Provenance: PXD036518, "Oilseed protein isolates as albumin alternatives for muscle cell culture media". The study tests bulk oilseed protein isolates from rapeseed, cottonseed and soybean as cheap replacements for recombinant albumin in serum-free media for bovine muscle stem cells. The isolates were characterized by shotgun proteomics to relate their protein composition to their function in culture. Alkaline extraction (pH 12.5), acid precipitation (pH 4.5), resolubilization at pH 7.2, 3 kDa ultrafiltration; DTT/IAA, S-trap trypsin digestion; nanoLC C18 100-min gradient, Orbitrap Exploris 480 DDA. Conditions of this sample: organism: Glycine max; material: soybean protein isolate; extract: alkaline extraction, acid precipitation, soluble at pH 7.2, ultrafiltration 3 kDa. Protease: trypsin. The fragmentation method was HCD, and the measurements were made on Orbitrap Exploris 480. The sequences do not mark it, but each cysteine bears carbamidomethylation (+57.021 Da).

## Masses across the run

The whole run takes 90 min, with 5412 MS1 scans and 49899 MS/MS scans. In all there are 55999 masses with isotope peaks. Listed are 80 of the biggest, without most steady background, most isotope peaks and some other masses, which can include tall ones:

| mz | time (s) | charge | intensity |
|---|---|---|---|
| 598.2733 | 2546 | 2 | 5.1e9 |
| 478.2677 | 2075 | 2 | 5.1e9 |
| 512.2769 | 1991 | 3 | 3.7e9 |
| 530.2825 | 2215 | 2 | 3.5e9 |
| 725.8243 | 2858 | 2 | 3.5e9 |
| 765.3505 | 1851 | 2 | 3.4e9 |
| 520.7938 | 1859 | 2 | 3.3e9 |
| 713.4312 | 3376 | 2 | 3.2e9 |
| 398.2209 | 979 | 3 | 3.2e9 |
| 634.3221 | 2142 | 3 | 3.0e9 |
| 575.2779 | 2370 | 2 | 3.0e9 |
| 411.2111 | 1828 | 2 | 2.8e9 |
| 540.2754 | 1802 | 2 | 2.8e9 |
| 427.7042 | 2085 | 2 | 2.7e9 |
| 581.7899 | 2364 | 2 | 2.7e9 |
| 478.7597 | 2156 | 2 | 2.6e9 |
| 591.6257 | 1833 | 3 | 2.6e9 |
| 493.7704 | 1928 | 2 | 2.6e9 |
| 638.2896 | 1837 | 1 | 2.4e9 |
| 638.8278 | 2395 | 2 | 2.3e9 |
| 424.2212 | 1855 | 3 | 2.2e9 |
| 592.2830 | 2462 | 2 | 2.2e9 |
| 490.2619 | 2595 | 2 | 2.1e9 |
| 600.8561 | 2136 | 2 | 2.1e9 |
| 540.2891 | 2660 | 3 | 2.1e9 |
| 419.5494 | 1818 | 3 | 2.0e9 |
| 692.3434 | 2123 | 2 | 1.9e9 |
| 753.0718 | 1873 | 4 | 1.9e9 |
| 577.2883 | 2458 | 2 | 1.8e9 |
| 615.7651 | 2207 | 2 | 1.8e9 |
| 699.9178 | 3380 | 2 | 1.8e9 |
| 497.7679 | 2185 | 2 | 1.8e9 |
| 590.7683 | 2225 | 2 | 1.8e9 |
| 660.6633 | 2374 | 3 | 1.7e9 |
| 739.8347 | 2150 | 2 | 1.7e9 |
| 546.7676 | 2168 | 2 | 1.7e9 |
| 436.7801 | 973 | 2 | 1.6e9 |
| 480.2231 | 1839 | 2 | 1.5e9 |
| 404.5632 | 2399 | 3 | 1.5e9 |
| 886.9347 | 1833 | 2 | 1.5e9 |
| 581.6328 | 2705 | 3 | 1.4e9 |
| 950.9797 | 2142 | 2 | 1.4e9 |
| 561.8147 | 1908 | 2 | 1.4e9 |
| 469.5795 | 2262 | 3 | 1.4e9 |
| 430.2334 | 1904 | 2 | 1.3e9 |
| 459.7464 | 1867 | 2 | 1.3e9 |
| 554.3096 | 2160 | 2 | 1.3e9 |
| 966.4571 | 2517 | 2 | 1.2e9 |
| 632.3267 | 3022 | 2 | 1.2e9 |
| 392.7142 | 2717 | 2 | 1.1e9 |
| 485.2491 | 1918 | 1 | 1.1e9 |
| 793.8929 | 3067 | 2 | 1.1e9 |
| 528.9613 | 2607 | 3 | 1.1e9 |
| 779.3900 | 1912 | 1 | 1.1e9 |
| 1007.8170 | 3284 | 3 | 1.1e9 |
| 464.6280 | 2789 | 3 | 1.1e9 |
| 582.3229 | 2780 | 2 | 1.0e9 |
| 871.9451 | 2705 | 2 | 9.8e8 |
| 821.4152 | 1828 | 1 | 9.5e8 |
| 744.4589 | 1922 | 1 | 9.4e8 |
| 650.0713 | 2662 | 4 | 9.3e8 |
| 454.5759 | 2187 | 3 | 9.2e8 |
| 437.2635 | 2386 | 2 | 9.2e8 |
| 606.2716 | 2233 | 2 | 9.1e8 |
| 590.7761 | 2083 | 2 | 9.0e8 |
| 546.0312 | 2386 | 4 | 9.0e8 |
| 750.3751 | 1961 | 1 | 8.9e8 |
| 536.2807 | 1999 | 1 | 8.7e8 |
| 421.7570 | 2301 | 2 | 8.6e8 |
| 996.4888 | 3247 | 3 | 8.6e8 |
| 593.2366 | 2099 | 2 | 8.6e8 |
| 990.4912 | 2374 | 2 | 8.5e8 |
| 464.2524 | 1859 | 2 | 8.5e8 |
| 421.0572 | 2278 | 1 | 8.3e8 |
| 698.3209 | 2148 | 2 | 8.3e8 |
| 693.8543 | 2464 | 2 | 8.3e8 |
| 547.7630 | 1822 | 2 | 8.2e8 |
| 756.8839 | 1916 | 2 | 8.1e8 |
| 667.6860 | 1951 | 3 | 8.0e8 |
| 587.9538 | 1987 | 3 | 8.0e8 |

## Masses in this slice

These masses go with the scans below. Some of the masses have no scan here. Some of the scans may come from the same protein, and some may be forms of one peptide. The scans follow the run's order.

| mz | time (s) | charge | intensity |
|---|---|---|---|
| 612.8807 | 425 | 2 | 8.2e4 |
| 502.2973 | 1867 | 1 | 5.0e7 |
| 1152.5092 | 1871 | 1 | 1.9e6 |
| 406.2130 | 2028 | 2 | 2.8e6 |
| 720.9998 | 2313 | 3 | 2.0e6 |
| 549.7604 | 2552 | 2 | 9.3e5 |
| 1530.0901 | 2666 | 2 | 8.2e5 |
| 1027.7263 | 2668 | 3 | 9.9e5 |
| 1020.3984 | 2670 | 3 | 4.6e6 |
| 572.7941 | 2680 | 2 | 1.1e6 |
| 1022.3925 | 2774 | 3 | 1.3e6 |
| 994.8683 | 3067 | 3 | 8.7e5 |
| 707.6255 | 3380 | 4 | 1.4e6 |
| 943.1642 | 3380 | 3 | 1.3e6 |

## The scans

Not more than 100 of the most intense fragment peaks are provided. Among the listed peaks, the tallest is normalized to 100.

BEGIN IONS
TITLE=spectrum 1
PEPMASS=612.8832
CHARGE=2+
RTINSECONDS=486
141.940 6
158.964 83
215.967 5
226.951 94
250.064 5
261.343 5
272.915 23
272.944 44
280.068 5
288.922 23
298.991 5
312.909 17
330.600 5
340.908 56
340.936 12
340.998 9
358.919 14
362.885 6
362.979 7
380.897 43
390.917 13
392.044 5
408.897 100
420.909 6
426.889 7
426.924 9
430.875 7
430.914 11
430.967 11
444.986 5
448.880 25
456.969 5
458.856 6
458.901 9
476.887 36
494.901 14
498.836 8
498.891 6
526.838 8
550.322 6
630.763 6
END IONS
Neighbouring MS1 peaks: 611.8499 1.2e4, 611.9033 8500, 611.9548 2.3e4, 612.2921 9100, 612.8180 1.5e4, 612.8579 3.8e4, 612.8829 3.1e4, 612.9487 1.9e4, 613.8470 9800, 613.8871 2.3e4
Putative peptide: not identified

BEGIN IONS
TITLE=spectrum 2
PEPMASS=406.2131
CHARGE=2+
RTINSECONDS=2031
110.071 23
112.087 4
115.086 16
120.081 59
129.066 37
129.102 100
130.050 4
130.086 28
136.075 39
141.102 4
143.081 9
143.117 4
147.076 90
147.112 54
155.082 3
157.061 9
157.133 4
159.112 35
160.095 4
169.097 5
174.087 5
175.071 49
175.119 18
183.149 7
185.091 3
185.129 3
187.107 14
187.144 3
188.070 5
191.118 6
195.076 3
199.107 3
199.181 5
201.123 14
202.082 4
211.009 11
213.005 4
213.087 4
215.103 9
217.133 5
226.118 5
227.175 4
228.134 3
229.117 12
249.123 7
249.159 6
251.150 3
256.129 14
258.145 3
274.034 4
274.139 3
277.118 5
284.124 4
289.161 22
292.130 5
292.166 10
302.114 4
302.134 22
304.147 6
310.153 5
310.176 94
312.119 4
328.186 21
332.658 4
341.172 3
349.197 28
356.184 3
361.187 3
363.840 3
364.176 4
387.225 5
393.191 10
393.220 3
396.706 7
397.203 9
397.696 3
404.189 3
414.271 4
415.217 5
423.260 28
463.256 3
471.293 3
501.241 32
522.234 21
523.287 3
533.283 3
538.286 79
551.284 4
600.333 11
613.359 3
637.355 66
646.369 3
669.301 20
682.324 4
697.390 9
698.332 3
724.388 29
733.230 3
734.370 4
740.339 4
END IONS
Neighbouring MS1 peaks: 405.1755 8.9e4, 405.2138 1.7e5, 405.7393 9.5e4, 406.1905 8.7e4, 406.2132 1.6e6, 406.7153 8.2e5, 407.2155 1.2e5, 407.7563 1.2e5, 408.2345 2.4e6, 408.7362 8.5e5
Putative peptide: SSVDIYK (confidence 95%)
From: Alpha-mannosidase (GLYMA_16G048100, A0A0R0FLG8)
Explained peaks:
y1 +K 147.112
y2 +Y 310.176
y3 +I 423.260
y4 +D 538.286
y5 +V 637.355
y6 +S 724.388
b2 +SS 175.071
b3 +V 274.139
y1-H2O 129.102
y1-NH3 130.086
y2-H2O 292.166
b2-H2O 157.061
b3-H2O 256.129
a2 147.076
precursor-H2O++ 397.203
precursor-NH3++ 397.696
int SV-CO 159.112
int SV-H2O 169.097
int SV 187.107
int DI-CO 201.123
int VD 215.103
int DI 229.117
int SVD-H2O 284.124
int SVD 302.134
int VDI 328.186
int SVDI 415.217
imm(Y) 136.075

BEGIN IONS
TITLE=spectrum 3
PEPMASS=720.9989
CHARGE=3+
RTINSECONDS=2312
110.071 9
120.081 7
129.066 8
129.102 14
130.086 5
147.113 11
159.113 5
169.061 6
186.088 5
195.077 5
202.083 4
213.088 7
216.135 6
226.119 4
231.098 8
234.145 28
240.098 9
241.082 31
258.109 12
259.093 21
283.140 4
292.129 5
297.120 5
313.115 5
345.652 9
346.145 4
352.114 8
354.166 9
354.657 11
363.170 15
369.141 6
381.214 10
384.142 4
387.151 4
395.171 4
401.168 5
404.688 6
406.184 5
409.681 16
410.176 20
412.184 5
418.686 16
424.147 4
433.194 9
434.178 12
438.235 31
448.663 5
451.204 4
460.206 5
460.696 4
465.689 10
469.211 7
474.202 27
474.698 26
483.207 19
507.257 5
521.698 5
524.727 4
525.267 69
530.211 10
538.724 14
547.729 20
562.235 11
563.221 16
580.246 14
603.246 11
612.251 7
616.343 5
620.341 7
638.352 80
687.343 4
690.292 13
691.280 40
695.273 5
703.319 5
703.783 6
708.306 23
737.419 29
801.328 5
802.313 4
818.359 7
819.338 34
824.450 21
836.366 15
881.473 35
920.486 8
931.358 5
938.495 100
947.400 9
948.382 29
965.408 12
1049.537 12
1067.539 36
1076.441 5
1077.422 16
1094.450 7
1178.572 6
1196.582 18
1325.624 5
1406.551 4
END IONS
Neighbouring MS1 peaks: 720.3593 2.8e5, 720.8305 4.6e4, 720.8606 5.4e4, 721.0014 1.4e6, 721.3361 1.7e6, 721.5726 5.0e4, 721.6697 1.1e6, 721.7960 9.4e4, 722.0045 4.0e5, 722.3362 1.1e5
Putative peptide: QGQHQ[+0.9840]QQEEEGGSVLSGFSK (confidence 98%)
From: a variant or close relative of Glycinin G5 (GY5, P04347)
Explained peaks:
y1 +K 147.113
y2 +S 234.145
y3 +F 381.214
y4 +G 438.235
y5 +S 525.267
y6 +L 638.352
y7 +V 737.419
y8 +S 824.450
y9 +G 881.473
y10 +G 938.495
y11 +E 1067.539
y12 +E 1196.582
y13 +E 1325.624
b2 +QG 186.088
b4 +QH 451.204
b5 +Q[+0.9840] 580.246
b6 +Q 708.306
b6++ 354.657
b7 +Q 836.366
b7++ 418.686
b8 +E 965.408
b8++ 483.207
b9 +E 1094.450
b9++ 547.729
b10++ +E 612.251
y1-H2O 129.102
y1-NH3 130.086
y2-H2O 216.135
y5-H2O 507.257
y6-H2O 620.341
y10-H2O 920.486
y11-H2O 1049.537
y12-H2O 1178.572
b2-NH3 169.061
b3-NH3 297.120
b4-H2O 433.194
b4-NH3 434.178
b5-H2O 562.235
b5-NH3 563.221
b6-H2O 690.292
b6-NH3 691.280
b6-H2O++ 345.652
b6-NH3++ 346.145
b7-H2O 818.359
b7-NH3 819.338
b7-H2O++ 409.681
b7-NH3++ 410.176
b8-H2O 947.400
b8-NH3 948.382
b8-H2O++ 474.202
b8-NH3++ 474.698
b9-H2O 1076.441
b9-NH3 1077.422
b9-H2O++ 538.724
b10-H2O++ 603.246
b13-H2O 1406.551
b13-H2O++ 703.783
int GGS 202.083
int EE-CO 231.098
int EE-H2O 241.082
int Q[+0.9840]Q 258.109
int EE 259.093
int SGF 292.129
int QEE-H2O 369.141
int QEE 387.151
int QHQ[+0.9840] 395.171
imm(H) 110.071
imm(F) 120.081

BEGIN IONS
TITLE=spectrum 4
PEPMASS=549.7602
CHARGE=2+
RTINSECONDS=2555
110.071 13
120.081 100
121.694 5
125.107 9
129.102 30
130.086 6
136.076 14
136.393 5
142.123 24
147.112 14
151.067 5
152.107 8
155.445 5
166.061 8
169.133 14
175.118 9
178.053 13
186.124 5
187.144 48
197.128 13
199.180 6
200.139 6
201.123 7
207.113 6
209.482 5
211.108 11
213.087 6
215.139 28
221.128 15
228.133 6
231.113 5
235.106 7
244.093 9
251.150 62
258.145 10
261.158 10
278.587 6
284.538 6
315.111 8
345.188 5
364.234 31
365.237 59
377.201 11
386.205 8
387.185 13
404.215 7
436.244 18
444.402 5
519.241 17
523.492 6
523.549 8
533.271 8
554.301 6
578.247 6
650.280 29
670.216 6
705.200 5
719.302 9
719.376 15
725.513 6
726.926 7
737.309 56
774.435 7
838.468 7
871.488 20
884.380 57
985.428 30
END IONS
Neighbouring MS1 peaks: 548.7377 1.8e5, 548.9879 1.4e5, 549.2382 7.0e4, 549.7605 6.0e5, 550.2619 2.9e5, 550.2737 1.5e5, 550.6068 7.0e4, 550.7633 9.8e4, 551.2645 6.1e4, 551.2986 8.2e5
Putative peptide: LTFSMDQEK (confidence 99%)
From: Alpha-mannosidase (GLYMA_16G048100, A0A0R0FLG8)
Explained peaks:
y1 +K 147.112
y3 +QE 404.215
y4 +D 519.241
y5 +M 650.280
y6 +S 737.309
y7 +F 884.380
y8 +T 985.428
b2 +LT 215.139
y1-H2O 129.102
y1-NH3 130.086
y2-H2O 258.145
y3-H2O 386.205
y3-NH3 387.185
y6-H2O 719.302
b2-H2O 197.128
a2 187.144
int FS-CO 207.113
int FS 235.106
int DQ 244.093
imm(F) 120.081

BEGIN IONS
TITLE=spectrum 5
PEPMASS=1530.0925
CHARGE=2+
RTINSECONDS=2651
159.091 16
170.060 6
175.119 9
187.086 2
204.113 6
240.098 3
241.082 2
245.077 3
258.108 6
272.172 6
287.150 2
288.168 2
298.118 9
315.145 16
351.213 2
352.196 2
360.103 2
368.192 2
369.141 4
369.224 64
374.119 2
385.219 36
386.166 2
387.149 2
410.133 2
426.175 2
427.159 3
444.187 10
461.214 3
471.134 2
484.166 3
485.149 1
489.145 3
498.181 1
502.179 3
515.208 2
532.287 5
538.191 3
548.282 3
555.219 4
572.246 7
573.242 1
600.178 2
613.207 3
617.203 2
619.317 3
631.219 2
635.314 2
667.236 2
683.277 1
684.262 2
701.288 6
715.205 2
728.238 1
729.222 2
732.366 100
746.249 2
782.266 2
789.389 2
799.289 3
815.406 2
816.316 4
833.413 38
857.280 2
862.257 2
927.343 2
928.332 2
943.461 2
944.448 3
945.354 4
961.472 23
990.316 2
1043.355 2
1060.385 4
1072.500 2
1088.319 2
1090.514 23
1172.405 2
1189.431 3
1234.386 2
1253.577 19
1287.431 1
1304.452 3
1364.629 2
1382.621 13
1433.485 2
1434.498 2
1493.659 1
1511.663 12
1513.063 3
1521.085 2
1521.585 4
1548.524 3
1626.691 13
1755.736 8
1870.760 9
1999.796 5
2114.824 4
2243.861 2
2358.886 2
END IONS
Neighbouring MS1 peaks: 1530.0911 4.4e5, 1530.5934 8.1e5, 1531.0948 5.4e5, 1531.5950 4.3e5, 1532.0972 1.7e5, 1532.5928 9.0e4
Putative peptide: WQEQEDEDEDEDEEYEQTP[+15.9949]SYPPR (confidence 65%); or WQEQEDEDEDEDEEYEQTPSYP[+15.9949]PR (confidence 5%); or none of these (confidence 30%)
Positional isomers that this scan does not fully resolve.
From: a variant or close relative of Glycinin G5 (GY5, P04347), if the peptide is right
Explained peaks, taking the likeliest candidate:
y1 +R 175.119
y2 +P 272.172
y3 +P 369.224
y4 +Y 532.287
y5 +S 619.317
y6 +P[+15.9949] 732.366
y7 +T 833.413
y8 +Q 961.472
y9 +E 1090.514
y10 +Y 1253.577
y11 +E 1382.621
y12 +E 1511.663
y13 +D 1626.691
y14 +E 1755.736
y15 +D 1870.760
y16 +E 1999.796
y17 +D 2114.824
y18 +E 2243.861
y19 +D 2358.886
b2 +WQ 315.145
b3 +E 444.187
b4 +Q 572.246
b5 +E 701.288
b6 +D 816.316
b7 +E 945.354
b8 +D 1060.385
b9 +E 1189.431
b10 +D 1304.452
b11 +E 1433.485
b12 +D 1548.524
y3-H2O 351.213
y3-NH3 352.196
y7-H2O 815.406
y8-H2O 943.461
y8-NH3 944.448
y9-H2O 1072.500
y12-H2O 1493.659
b2-NH3 298.118
b3-H2O 426.175
b3-NH3 427.159
b4-NH3 555.219
b5-H2O 683.277
b5-NH3 684.262
b6-NH3 799.289
b7-H2O 927.343
b7-NH3 928.332
b8-NH3 1043.355
b9-NH3 1172.405
b10-NH3 1287.431
a2 287.150
precursor-H2O++ 1521.085
precursor-NH3++ 1521.585
int QE-H2O 240.098
int ED 245.077
int QE 258.108
int DED 360.103
int EQE-H2O 369.141
int EDE 374.119
int QEQ 386.166
int EQE 387.149
int EDED 489.145
int EQED 502.179
int QEQE 515.208
imm(W) 159.091
b11 iso1 1434.498

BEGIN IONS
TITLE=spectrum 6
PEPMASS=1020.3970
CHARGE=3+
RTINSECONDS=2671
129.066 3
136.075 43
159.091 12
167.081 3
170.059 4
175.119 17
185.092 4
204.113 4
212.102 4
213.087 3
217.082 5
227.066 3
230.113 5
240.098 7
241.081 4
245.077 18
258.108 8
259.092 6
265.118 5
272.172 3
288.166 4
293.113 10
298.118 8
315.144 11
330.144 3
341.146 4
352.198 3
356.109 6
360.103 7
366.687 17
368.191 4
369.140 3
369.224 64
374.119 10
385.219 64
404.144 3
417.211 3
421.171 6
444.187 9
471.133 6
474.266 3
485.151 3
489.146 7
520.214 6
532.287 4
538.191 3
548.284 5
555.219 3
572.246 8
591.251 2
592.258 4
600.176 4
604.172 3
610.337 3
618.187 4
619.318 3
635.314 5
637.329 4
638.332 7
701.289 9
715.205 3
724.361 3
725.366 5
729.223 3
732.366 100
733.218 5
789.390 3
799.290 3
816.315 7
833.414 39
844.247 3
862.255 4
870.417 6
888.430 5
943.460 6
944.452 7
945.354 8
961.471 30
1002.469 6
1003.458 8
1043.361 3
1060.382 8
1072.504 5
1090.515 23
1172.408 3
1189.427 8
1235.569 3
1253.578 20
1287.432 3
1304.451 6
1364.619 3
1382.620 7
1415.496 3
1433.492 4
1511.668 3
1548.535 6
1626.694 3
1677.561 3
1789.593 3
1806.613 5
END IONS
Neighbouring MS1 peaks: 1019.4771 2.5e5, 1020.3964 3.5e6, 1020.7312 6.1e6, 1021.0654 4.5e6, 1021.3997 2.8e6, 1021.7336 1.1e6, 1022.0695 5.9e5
Putative peptide: WQEQEDEDEDEDEEYEQTPSYPP[+15.9949]R (confidence 35%); or WQEQEDEDEDEDEEYEQTPSYP[+15.9949]PR (confidence 30%); or WQEQEDEDEDEDEEYEQTP[+15.9949]SYPPR (confidence 10%); or none of these (confidence 25%)
Positional isomers that this scan does not fully resolve.
From: a variant or close relative of Glycinin G5 (GY5, P04347), if the peptide is right
Explained peaks, taking the likeliest candidate:
y1 +R 175.119
y2 +P[+15.9949] 288.166
y3 +P 385.219
y4 +Y 548.284
y5 +S 635.314
y6 +P 732.366
y6++ 366.687
y7 +T 833.414
y7++ 417.211
y8 +Q 961.471
y9 +E 1090.515
y10 +Y 1253.578
y11 +E 1382.620
y12 +E 1511.668
y13 +D 1626.694
b2 +WQ 315.144
b3 +E 444.187
b4 +Q 572.246
b5 +E 701.289
b6 +D 816.315
b7 +E 945.354
b8 +D 1060.382
b9 +E 1189.427
b10 +D 1304.451
b11 +E 1433.492
b12 +D 1548.535
b13 +E 1677.561
b14 +E 1806.613
y2-NH3++ 136.075
y3-NH3 368.191
y8-H2O 943.460
y8-NH3 944.452
y9-H2O 1072.504
y10-H2O 1235.569
y11-H2O 1364.619
b2-NH3 298.118
b4-NH3 555.219
b6-NH3 799.290
b8-NH3 1043.361
b9-NH3 1172.408
b10-NH3 1287.432
b11-H2O 1415.496
b14-NH3 1789.593
int PS-H2O 167.081
int PS 185.092
int QT-H2O 212.102
int ED-CO 217.082
int ED-H2O 227.066
int QT 230.113
int QE-H2O 240.098
int EE-H2O 241.081
int ED 245.077
int QE 258.108
int EE 259.092
int EY-CO 265.118
int EY 293.113
int EDE-H2O 356.109
int DED 360.103
int EDE 374.119
int YEQ 421.171
int EDED 489.146
imm(W) 159.091

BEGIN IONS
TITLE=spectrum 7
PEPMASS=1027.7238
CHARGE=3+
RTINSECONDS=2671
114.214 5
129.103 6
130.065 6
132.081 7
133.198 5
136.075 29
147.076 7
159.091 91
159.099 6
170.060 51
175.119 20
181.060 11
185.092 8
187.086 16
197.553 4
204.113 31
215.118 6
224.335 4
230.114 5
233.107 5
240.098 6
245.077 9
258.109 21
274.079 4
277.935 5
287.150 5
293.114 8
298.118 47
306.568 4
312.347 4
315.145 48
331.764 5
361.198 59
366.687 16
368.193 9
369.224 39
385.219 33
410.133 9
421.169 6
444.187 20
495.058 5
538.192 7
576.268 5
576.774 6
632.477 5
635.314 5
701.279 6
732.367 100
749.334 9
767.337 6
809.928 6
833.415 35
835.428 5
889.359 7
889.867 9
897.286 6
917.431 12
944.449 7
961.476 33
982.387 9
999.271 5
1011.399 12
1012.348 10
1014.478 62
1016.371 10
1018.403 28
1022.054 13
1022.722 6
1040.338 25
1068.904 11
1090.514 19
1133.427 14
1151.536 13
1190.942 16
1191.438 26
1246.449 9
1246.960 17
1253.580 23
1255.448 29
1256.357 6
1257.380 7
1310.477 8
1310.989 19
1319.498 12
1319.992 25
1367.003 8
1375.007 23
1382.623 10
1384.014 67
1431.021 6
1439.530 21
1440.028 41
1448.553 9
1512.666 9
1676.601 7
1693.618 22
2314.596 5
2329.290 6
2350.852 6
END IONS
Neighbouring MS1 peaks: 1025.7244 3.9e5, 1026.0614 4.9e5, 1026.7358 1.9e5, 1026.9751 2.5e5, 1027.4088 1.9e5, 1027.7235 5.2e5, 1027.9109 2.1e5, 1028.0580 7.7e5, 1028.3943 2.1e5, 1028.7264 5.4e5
Putative peptide: WQEQEDEDEDEDEEYEQTPSYPPR, carrying a potassium ion in place of a proton (+37.956 Da) at an undetermined site (confidence 40%); or none of these (confidence 60%)
From: a variant or close relative of Glycinin G5 (GY5, P04347), if the peptide is right
Explained peaks:
y1 +R 175.119
y3 +PP 369.224
y14++ 889.359
y16++ +ED 1011.399
y17++ +D 1068.904
y18++ +E 1133.427
y19++ +D 1190.942
y20++ +E 1255.448
y21++ +Q 1319.498
y22++ +E 1384.014
b2 +WQ 315.145
b3 +E 444.187
b5 +QE 701.279
y20-H2O++ 1246.449
y20-NH3++ 1246.960
y21-H2O++ 1310.477
y21-NH3++ 1310.989
y22-H2O++ 1375.007
y23-NH3++ 1439.530
b2-NH3 298.118
a2 287.150
precursor-NH3+++ 1022.054
imm(Y) 136.075
imm(W) 159.091
y14++ iso1 889.867
y19++ iso1 1191.438
y21++ iso1 1319.992
y23-NH3++ iso1 1440.028

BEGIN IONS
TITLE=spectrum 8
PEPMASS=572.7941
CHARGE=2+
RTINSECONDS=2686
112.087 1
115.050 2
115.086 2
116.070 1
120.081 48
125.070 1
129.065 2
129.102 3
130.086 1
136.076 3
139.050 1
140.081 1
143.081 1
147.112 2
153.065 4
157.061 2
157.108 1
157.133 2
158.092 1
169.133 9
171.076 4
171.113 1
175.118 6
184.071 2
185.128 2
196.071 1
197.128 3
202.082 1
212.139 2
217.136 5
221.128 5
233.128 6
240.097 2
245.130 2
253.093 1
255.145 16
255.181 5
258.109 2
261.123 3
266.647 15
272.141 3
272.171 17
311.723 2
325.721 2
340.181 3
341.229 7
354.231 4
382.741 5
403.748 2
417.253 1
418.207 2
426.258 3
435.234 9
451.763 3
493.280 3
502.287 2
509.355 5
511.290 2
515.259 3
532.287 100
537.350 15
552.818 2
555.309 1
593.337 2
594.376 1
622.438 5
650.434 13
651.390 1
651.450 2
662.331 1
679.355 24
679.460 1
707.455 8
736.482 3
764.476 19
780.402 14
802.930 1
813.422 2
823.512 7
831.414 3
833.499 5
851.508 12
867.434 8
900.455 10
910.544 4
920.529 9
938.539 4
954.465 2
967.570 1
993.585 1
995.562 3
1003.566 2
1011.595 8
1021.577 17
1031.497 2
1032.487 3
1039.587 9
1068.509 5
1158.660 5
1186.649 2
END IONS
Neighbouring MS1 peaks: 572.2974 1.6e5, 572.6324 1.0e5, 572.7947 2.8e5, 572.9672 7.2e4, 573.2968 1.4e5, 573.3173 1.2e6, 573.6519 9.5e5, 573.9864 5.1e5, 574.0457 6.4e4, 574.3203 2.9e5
Putative peptide: LGVPMDPYPR (confidence 85%); or none of these (confidence 15%)
Explained peaks:
y1 +R 175.118
y2 +P 272.171
y3 +Y 435.234
y4 +P 532.287
y9 1031.497
b2 +LG 171.113
y1-H2O 157.108
y1-NH3 158.092
y2-NH3 255.145
y3-NH3 418.207
y4-NH3 515.259
imm(R-NH3) 112.087
imm(Y) 136.076

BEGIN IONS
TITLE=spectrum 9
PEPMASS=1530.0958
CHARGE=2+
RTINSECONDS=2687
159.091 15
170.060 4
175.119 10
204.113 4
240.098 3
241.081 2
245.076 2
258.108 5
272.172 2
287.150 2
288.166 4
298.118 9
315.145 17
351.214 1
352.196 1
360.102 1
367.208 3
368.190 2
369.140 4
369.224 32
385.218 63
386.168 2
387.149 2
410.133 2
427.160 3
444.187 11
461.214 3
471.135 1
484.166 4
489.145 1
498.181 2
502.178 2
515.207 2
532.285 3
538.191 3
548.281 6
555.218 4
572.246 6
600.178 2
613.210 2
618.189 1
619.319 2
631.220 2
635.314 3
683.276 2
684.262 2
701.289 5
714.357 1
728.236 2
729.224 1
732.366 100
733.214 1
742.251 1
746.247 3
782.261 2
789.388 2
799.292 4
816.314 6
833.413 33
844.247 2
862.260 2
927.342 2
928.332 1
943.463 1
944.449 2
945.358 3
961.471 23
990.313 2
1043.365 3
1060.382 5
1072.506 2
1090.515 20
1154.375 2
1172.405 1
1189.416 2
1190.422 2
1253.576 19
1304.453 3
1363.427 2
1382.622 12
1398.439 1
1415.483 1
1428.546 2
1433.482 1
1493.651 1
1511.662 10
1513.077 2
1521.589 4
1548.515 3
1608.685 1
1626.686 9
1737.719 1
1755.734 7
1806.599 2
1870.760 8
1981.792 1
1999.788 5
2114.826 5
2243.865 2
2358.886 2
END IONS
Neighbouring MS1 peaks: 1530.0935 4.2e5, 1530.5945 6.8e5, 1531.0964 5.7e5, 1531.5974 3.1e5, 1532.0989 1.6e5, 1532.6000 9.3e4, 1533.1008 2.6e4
Putative peptide: WQEQEDEDEDEDEEYEQTPSYPP[+15.9949]R (confidence 45%); or WQEQEDEDEDEDEEYEQTPSYP[+15.9949]PR (confidence 20%); or none of these (confidence 35%)
Positional isomers that this scan does not fully resolve.
From: a variant or close relative of Glycinin G5 (GY5, P04347), if the peptide is right
Explained peaks, taking the likeliest candidate:
y1 +R 175.119
y2 +P[+15.9949] 288.166
y3 +P 385.218
y4 +Y 548.281
y5 +S 635.314
y6 +P 732.366
y7 +T 833.413
y8 +Q 961.471
y9 +E 1090.515
y10 +Y 1253.576
y11 +E 1382.622
y12 +E 1511.662
y13 +D 1626.686
y14 +E 1755.734
y15 +D 1870.760
y16 +E 1999.788
y17 +D 2114.826
y18 +E 2243.865
y19 +D 2358.886
b2 +WQ 315.145
b3 +E 444.187
b4 +Q 572.246
b5 +E 701.289
b6 +D 816.314
b7 +E 945.358
b8 +D 1060.382
b9 +E 1189.416
b10 +D 1304.453
b11 +E 1433.482
b12 +D 1548.515
b14 +EE 1806.599
y3-H2O 367.208
y3-NH3 368.190
y6-H2O 714.357
y8-H2O 943.463
y8-NH3 944.449
y9-H2O 1072.506
y12-H2O 1493.651
y13-H2O 1608.685
y14-H2O 1737.719
y16-H2O 1981.792
y23-NH3++ 1428.546
b2-NH3 298.118
b3-NH3 427.160
b4-NH3 555.218
b5-H2O 683.276
b5-NH3 684.262
b6-NH3 799.292
b7-H2O 927.342
b7-NH3 928.332
b8-NH3 1043.365
b9-NH3 1172.405
b11-H2O 1415.483
a2 287.150
precursor-NH3++ 1521.589
int QE-H2O 240.098
int ED 245.076
int QE 258.108
int DED 360.102
int EQE-H2O 369.140
int QEQ 386.168
int EQE 387.149
int EDED 489.145
int EQED 502.178
int QEQE 515.207
imm(W) 159.091
b9 iso1 1190.422

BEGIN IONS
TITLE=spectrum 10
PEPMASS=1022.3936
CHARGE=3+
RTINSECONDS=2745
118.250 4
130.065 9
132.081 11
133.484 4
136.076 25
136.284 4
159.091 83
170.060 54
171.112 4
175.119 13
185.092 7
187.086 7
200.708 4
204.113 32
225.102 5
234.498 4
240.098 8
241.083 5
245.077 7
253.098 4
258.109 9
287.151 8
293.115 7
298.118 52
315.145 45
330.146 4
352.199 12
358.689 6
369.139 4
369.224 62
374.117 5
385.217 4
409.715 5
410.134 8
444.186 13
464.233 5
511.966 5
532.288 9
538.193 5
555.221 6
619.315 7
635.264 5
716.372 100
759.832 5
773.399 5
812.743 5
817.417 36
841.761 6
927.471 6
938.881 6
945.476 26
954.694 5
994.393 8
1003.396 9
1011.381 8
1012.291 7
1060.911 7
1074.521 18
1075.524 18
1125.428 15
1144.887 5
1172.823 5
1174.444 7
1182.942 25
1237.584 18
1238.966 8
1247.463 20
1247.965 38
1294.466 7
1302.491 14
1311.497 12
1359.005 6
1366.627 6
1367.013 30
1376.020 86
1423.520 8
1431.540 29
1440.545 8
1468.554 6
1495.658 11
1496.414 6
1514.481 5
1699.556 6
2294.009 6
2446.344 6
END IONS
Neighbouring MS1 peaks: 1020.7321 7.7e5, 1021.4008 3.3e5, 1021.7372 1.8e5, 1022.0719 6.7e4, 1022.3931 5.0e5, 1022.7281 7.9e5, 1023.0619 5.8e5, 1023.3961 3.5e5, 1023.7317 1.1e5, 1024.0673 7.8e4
Putative peptide: WQEQEDEDEDEDEEYEQTPSYPPR + a sodium ion in place of a proton (+21.982 Da) (site open) (confidence 90%)
From: a variant or close relative of Glycinin G5 (GY5, P04347)
Explained peaks:
y1 +R 175.119
y3 +PP 369.224
y4 +Y 532.288
y5 +S 619.315
y6 +P 716.372
y6++ 358.689
y7 +T 817.417
y8 +Q 945.476
y9 +E 1074.521
y10 +Y 1237.584
y11 +E 1366.627
y12 +E 1495.658
y15++ +D[+21.9819]ED 938.881
y16++ +E 1003.396
y17++ +D 1060.911
y18++ +E 1125.428
y19++ +D 1182.942
y20++ +E 1247.463
y21++ +Q 1311.497
y22++ +E 1376.020
b2 +WQ 315.145
b3 +E 444.186
b13 1699.556
y3-NH3 352.199
y8-H2O 927.471
y8-H2O++ 464.233
y16-H2O++ 994.393
y21-H2O++ 1302.491
y22-H2O++ 1367.013
y23-NH3++ 1431.540
b2-NH3 298.118
b4-NH3 555.221
a2 287.151
int PS 185.092
int QE-H2O 240.098
int ED 245.077
int QE 258.109
int EY 293.115
int EDE 374.117
imm(Y) 136.076
imm(W) 159.091
y9 iso1 1075.524
y20++ iso1 1247.965

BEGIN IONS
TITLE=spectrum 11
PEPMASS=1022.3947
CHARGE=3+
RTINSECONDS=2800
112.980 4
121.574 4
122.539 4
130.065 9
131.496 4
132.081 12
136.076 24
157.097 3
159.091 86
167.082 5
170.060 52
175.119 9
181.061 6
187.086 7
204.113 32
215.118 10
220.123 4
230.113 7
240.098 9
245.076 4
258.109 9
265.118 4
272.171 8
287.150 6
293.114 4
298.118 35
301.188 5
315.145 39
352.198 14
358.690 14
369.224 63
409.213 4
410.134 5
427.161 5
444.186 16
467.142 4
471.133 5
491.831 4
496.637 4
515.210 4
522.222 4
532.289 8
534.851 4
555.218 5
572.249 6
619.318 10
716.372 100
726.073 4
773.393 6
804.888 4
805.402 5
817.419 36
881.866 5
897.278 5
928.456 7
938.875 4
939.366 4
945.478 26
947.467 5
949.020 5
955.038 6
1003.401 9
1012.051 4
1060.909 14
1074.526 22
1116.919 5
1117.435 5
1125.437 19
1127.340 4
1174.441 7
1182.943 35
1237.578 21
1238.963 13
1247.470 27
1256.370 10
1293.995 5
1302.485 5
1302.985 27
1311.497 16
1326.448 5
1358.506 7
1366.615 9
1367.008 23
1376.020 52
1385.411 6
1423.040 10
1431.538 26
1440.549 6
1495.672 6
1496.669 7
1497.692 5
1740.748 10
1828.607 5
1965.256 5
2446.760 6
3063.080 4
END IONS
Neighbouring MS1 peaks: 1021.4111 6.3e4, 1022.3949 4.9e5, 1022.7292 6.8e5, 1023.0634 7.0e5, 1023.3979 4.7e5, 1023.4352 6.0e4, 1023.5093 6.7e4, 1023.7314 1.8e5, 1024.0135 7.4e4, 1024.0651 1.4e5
Same precursor as scan 10. The peaks in common include that scan's y15++, y16++, y17++, y18++, y19++, y20++, y21++ and y22++.
Putative peptide: WQEQEDEDEDEDEEYEQTPSYPPR with a sodium ion in place of a proton (+21.982 Da); the site is not settled (confidence 90%)
From: a variant or close relative of Glycinin G5 (GY5, P04347)
Explained peaks:
y1 +R 175.119
y2 +P 272.171
y3 +P 369.224
y4 +Y 532.289
y5 +S 619.318
y6 +P 716.372
y6++ 358.690
y7 +T 817.419
y7++ 409.213
y8 +Q 945.478
y9 +E 1074.526
y10 +Y 1237.578
y11 +E 1366.615
y12 +E 1495.672
y15++ +D[+21.9819]ED 938.875
y16++ +E 1003.401
y17++ +D 1060.909
y18++ +E 1125.437
y19++ +D 1182.943
y20++ +E 1247.470
y21++ +Q 1311.497
y22++ +E 1376.020
b2 +WQ 315.145
b3 +E 444.186
b4 +Q 572.249
b10 1326.448
b14 1828.607
y3-NH3 352.198
y8-NH3 928.456
y18-NH3++ 1116.919
y19-NH3++ 1174.441
y20-NH3++ 1238.963
y21-H2O++ 1302.485
y21-NH3++ 1302.985
y22-H2O++ 1367.008
y23-NH3++ 1431.538
b2-NH3 298.118
b3-NH3 427.161
b4-NH3 555.218
a2 287.150
int QT 230.113
int QE-H2O 240.098
int ED 245.076
int QE 258.109
int EY-CO 265.118
int EY 293.114
int QEQE 515.210
int YEQT 522.222
imm(Y) 136.076
imm(W) 159.091
y12 iso1 1496.669

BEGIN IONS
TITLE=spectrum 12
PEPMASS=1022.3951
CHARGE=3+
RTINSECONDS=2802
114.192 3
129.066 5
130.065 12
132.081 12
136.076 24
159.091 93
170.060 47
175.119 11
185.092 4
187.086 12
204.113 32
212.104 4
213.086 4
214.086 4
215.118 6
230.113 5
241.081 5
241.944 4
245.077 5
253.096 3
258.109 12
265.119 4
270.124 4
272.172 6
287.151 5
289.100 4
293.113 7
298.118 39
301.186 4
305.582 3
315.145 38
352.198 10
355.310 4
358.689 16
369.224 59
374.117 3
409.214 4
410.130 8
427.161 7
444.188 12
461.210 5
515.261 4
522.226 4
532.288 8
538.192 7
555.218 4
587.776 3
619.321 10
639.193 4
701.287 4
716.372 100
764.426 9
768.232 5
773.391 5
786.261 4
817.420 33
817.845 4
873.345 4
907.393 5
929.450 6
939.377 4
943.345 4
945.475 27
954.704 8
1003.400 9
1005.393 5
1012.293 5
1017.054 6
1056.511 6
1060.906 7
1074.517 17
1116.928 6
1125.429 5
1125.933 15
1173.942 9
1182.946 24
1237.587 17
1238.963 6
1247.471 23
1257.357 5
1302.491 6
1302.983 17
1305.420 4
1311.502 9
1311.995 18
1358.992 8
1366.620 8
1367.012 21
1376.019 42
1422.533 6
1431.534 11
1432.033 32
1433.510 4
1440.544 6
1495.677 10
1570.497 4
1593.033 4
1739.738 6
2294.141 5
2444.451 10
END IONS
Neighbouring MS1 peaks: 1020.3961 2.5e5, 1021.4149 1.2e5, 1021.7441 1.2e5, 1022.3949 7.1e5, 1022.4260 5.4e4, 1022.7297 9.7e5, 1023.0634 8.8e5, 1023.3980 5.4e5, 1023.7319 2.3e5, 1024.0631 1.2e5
The same precursor as scan 11 and at about the same time. A modification may sit on another residue here, which would move the fragments between the two sites. Shared peaks include scan 11's y12, y16++, y17++, y18++, y19++, y20++, y21++ and y22++.
Putative peptide: WQEQEDEDEDEDEEYEQTPSYPPR plus a sodium ion in place of a proton (+21.982 Da), site not determined (confidence 90%)
From: a variant or close relative of Glycinin G5 (GY5, P04347)
Explained peaks:
y1 +R 175.119
y2 +P 272.172
y3 +P 369.224
y4 +Y 532.288
y5 +S 619.321
y6 +P 716.372
y6++ 358.689
y7 +T 817.420
y7++ 409.214
y8 +Q 945.475
y9 +E 1074.517
y10 +Y 1237.587
y11 +E 1366.620
y12 +E 1495.677
y14 +ED 1739.738
y16++ +E[+21.9819]D 1003.400
y17++ +D 1060.906
y18++ +E 1125.429
y19++ +D 1182.946
y20++ +E 1247.471
y21++ +Q 1311.502
y22++ +E 1376.019
b2 +WQ 315.145
b3 +E 444.188
b5 +QE 701.287
b12 1570.497
y3-NH3 352.198
y4-NH3 515.261
y9-H2O 1056.511
y18-NH3++ 1116.928
y19-H2O++ 1173.942
y20-NH3++ 1238.963
y21-H2O++ 1302.491
y21-NH3++ 1302.983
y22-H2O++ 1367.012
y23-NH3++ 1431.534
b2-NH3 298.118
b3-NH3 427.161
b4-NH3 555.218
a2 287.151
int PS 185.092
int QT-H2O 212.104
int QT 230.113
int ED 245.077
int QE 258.109
int EY-CO 265.119
int EY 293.113
int EDE 374.117
imm(Y) 136.076
imm(W) 159.091
y21++ iso1 1311.995
y23-NH3++ iso1 1432.033

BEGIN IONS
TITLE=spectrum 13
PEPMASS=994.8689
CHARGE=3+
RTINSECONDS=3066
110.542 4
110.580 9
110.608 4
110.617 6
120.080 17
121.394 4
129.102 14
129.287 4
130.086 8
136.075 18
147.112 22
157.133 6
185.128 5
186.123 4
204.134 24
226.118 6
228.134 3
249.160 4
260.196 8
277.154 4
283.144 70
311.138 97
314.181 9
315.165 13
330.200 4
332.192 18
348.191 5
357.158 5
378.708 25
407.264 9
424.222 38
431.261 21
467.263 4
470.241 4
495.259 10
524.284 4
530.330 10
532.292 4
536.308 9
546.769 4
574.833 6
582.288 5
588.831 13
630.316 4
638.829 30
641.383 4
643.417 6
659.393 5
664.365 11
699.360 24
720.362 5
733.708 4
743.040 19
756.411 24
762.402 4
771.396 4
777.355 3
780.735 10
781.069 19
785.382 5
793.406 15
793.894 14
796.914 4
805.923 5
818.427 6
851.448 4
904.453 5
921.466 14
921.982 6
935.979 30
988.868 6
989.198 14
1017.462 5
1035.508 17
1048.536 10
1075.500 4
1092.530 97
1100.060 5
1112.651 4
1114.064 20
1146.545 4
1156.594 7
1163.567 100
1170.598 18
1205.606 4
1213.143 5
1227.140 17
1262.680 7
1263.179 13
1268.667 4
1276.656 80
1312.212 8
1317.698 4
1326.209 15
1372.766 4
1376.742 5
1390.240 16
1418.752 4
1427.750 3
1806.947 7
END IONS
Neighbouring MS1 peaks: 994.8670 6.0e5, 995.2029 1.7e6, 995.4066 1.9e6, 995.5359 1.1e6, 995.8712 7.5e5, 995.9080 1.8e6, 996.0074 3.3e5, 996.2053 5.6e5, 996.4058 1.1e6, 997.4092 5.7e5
Putative peptide: RTLNRN[+0.9840]GLHLPSYSPYPQMIIVVQGK (confidence 98%)
From: a variant or close relative of Glycinin G5 (GY5, P04347)
Explained peaks:
y1 +K 147.112
y2 +G 204.134
y3 +Q 332.192
y4 +V 431.261
y5 +V 530.330
y6 +I 643.417
y10 1112.651
y12 +PY 1372.766
y16 1806.947
b3++ +RTL 186.123
b5 +NR 641.383
b6 +N[+0.9840] 756.411
b6++ 378.708
b9++ +GLH 532.292
b10++ +L 588.831
b13++ +PSY 762.402
b14++ +S 805.923
b16++ +PY 935.979
b18++ +PQ 1048.536
b19++ +M 1114.064
b20++ +I 1170.598
b21++ +I 1227.140
b23++ +VV 1326.209
b24++ +Q 1390.240
b25++ +G 1418.752
y1-H2O 129.102
y1-NH3 130.086
y3-H2O 314.181
y3-NH3 315.165
b14-H2O++ 796.914
b23-NH3++ 1317.698
precursor-H2O+++ 988.868
precursor-NH3+++ 989.198
int PQM 357.158
int PQMI 470.241
imm(Y) 136.075

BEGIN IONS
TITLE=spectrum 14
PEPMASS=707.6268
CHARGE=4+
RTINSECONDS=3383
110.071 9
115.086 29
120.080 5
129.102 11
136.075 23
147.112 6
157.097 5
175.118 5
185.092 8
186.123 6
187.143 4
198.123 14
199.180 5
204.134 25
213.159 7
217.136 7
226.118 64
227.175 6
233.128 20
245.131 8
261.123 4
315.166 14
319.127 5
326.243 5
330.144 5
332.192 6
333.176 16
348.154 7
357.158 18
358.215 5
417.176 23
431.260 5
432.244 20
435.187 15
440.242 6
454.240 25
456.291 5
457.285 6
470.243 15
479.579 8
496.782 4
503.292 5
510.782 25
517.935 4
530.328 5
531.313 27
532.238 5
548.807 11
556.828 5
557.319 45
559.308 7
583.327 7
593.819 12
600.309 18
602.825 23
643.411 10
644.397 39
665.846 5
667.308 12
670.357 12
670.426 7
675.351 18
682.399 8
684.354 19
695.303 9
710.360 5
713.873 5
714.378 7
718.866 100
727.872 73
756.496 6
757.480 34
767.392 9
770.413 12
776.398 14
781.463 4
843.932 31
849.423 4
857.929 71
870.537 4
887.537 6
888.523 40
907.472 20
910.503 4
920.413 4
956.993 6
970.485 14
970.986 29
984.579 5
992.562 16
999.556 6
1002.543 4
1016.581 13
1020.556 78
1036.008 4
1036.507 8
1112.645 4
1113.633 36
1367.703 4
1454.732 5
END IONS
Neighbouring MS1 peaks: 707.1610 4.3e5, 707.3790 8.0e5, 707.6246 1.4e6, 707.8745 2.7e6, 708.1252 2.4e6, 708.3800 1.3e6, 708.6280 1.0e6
Putative peptide: TLNRN[+0.9840]GLHLPSYSPYPQMIIVVQ[+0.9840]GK (confidence 85%); or TLN[+0.9840]RNGLHLPSYSPYPQMIIVVQ[+0.9840]GK (confidence 10%)
Positional isomers that this scan does not fully resolve.
From: a variant or close relative of Glycinin G5 (GY5, P04347)
Explained peaks, taking the likeliest candidate:
y1 +K 147.112
y2 +G 204.134
y3 +Q[+0.9840] 333.176
y4 +V 432.244
y5 +V 531.313
y6 +I 644.397
y7 +I 757.480
y8 +M 888.523
y9 +Q 1016.581
y10 +P 1113.633
y10++ 557.319
b5 600.309
b7 +GL 770.413
b8 +H 907.472
b8++ 454.240
b9 +L 1020.556
b9++ 510.782
b10++ +P 559.308
b11++ +S 602.825
b12 +Y 1367.703
b12++ 684.354
b13 +S 1454.732
b13++ 727.872
b14++ +P 776.398
b14+++ 517.935
b15++ +Y 857.929
b17++ +PQ 970.485
b18++ +M 1036.008
y1-H2O 129.102
y2-H2O 186.123
y3-H2O 315.166
y9-NH3 999.556
y10-NH3++ 548.807
b9-H2O 1002.543
b11-H2O++ 593.819
b12-H2O++ 675.351
b13-H2O++ 718.866
b14-H2O++ 767.392
b15-NH3++ 849.423
a2 187.143
a9 992.562
int PS-CO 157.097
int PS 185.092
int PQ-CO 198.123
int II-CO 199.180
int IV 213.159
int MI-CO 217.136
int PQ 226.118
int II 227.175
int PY-CO 233.128
int MI 245.131
int PY 261.123
int IIV 326.243
int PSY-H2O 330.144
int PSY 348.154
int PQM 357.158
int MII 358.215
int PSYS 435.187
int MIIV 457.285
int PQMI 470.243
int PSYSP 532.238
int PQMII 583.327
int PQMIIV 682.399
int PSYSPY 695.303
imm(H) 110.071
imm(Y) 136.075
b17++ iso1 970.986
b18++ iso1 1036.507

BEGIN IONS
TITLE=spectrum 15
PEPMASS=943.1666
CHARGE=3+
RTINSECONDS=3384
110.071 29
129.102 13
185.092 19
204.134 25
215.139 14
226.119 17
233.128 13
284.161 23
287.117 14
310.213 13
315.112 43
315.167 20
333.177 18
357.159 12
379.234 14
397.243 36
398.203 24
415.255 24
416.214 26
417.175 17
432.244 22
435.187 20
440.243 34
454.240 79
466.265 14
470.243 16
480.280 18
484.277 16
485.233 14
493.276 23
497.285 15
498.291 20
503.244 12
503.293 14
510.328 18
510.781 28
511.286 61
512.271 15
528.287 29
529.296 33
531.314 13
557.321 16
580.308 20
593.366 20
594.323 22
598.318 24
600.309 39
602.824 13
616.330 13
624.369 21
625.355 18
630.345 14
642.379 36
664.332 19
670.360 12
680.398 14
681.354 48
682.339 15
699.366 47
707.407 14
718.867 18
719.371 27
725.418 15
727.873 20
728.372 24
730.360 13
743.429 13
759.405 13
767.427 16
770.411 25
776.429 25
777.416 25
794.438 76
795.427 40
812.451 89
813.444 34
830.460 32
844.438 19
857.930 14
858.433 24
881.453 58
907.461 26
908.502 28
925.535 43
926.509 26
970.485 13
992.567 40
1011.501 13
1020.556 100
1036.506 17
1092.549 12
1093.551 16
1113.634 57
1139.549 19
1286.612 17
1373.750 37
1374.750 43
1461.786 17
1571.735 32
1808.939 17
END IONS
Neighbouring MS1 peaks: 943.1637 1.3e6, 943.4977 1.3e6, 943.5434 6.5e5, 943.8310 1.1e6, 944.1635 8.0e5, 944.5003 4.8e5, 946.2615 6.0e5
The same neutral mass as scan 14, in a different charge state and at about the same time. Recurring here: that scan's b15++, b17++, y2, y3, y4, y5, y10 and y10++.
Putative peptide: TLNRN[+0.9840]GLHLPSYSPYPQMIIVVQ[+0.9840]GK (confidence 95%); or TLN[+0.9840]RNGLHLPSYSPYPQMIIVVQ[+0.9840]GK (confidence 5%)
Positional isomers that this scan does not fully resolve.
From: a variant or close relative of Glycinin G5 (GY5, P04347)
Explained peaks, taking the likeliest candidate:
y2 +GK 204.134
y3 +Q[+0.9840] 333.177
y4 +V 432.244
y5 +V 531.314
y10 1113.634
y10++ 557.321
y12 +PY 1373.750
b2 +TL 215.139
b5 +NRN[+0.9840] 600.309
b7 +GL 770.411
b8++ +H 454.240
b9 +L 1020.556
b9++ 510.781
b11++ +PS 602.824
b13++ +YS 727.873
b15++ +PY 857.930
b17++ +PQ 970.485
b19++ +MI 1092.549
y1-H2O 129.102
y3-H2O 315.167
b13-H2O++ 718.867
a9 992.567
int PQM 357.159
int PSYS 435.187
int PQMI 470.243
int PYPQMI 730.360
imm(H) 110.071
b13-H2O++ iso1 719.371
b13++ iso1 728.372
b15++ iso1 858.433
y12 iso1 1374.750

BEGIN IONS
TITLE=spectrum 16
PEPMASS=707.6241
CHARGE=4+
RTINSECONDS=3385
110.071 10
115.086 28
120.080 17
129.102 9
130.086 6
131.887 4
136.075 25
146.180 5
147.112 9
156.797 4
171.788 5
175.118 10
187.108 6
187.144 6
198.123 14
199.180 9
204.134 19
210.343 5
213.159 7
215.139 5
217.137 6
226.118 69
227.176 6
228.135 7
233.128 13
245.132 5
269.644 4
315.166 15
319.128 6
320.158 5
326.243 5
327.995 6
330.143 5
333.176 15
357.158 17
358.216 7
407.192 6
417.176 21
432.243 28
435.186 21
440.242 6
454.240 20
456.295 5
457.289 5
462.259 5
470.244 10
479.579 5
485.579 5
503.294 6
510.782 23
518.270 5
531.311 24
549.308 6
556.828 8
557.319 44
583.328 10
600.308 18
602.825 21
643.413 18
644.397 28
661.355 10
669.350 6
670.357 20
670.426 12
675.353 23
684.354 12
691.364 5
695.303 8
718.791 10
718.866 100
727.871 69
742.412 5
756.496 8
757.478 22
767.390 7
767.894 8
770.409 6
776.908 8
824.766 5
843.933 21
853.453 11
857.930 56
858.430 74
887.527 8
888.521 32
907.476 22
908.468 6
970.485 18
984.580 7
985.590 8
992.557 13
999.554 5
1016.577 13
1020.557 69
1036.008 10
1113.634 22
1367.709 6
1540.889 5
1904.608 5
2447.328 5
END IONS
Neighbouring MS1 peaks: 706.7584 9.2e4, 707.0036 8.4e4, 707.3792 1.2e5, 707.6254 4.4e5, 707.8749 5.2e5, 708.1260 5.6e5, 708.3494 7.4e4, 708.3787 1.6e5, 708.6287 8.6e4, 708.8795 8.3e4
The same neutral mass as scan 15, at another charge and at about the same time. Recurring here: that scan's b15++, b17++, y2, y3, y4, y5, y10 and y10++.
Putative peptide: TLNRN[+0.9840]GLHLPSYSPYPQMIIVVQ[+0.9840]GK (confidence 85%); or TLN[+0.9840]RNGLHLPSYSPYPQMIIVVQ[+0.9840]GK (confidence 10%)
Positional isomers that this scan does not fully resolve.
From: a variant or close relative of Glycinin G5 (GY5, P04347)
Explained peaks, taking the likeliest candidate:
y1 +K 147.112
y2 +G 204.134
y3 +Q[+0.9840] 333.176
y4 +V 432.243
y5 +V 531.311
y6 +I 644.397
y7 +I 757.478
y8 +M 888.521
y9 +Q 1016.577
y10 +P 1113.634
y10++ 557.319
b2 +TL 215.139
b5 +NRN[+0.9840] 600.308
b7 +GL 770.409
b8 +H 907.476
b8++ 454.240
b9 +L 1020.557
b9++ 510.782
b11++ +PS 602.825
b12 +Y 1367.709
b12++ 684.354
b13++ +S 727.871
b13+++ 485.579
b15++ +PY 857.930
b17++ +PQ 970.485
b18++ +M 1036.008
y1-H2O 129.102
y1-NH3 130.086
y2-NH3 187.108
y3-H2O 315.166
y9-NH3 999.554
b12-H2O++ 675.353
b13-H2O++ 718.866
b14-H2O++ 767.390
a2 187.144
a9 992.557
int PQ-CO 198.123
int II-CO 199.180
int IV 213.159
int MI-CO 217.137
int PQ 226.118
int II 227.176
int LN 228.135
int MI 245.132
int IIV 326.243
int PQM 357.158
int MII 358.216
int PSYS 435.186
int PQMI 470.244
int PQMII 583.328
int PSYSPY 695.303
imm(H) 110.071
imm(Y) 136.075
b14-H2O++ iso1 767.894
b15++ iso1 858.430

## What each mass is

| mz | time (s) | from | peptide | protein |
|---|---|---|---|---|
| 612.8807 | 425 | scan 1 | unassigned | - |
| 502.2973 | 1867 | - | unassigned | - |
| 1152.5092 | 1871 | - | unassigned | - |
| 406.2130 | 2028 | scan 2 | SSVDIYK | Alpha-mannosidase (A0A0R0FLG8) |
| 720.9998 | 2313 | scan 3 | QGQHQ[+0.9840]QQEEEGGSVLSGFSK | a variant or close relative of GY5 |
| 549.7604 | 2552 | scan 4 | LTFSMDQEK | Alpha-mannosidase (A0A0R0FLG8) |
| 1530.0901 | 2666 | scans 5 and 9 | WQEQEDEDEDEDEEYEQTP[+15.9949]SYPPR (uncertain) | a variant or close relative of GY5, if the peptide is right |
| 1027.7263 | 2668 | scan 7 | WQEQEDEDEDEDEEYEQTPSYPPR and a potassium ion in place of a proton (+37.956 Da), position not fixed by the fragments (only a guess) | a variant or close relative of GY5, if the peptide is right |
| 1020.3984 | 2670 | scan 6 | WQEQEDEDEDEDEEYEQTPSYPP[+15.9949]R (only a guess) | a variant or close relative of GY5, if the peptide is right |
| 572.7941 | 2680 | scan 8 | LGVPMDPYPR | - |
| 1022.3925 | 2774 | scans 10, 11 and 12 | WQEQEDEDEDEDEEYEQTPSYPPR and a sodium ion in place of a proton (+21.982 Da), position not fixed by the fragments | a variant or close relative of GY5 |
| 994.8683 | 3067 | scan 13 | RTLNRN[+0.9840]GLHLPSYSPYPQMIIVVQGK | a variant or close relative of GY5 |
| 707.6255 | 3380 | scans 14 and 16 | TLNRN[+0.9840]GLHLPSYSPYPQMIIVVQ[+0.9840]GK (site uncertain) | a variant or close relative of GY5 |
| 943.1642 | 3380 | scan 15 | TLNRN[+0.9840]GLHLPSYSPYPQMIIVVQ[+0.9840]GK (site uncertain) | a variant or close relative of GY5 |

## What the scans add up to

- Scans 2 and 4: 2 peptides of Alpha-mannosidase (GLYMA_16G048100, A0A0R0FLG8). These scans cover residues 576-582 and 598-606 of its 1011 residues.
- Scans 3, 10, 11, 12, 13, 14, 15 and 16: 4 peptides of Glycinin G5 (GY5, P04347) or of its close relatives. Scans 5, 6, 7 and 9 may belong here too.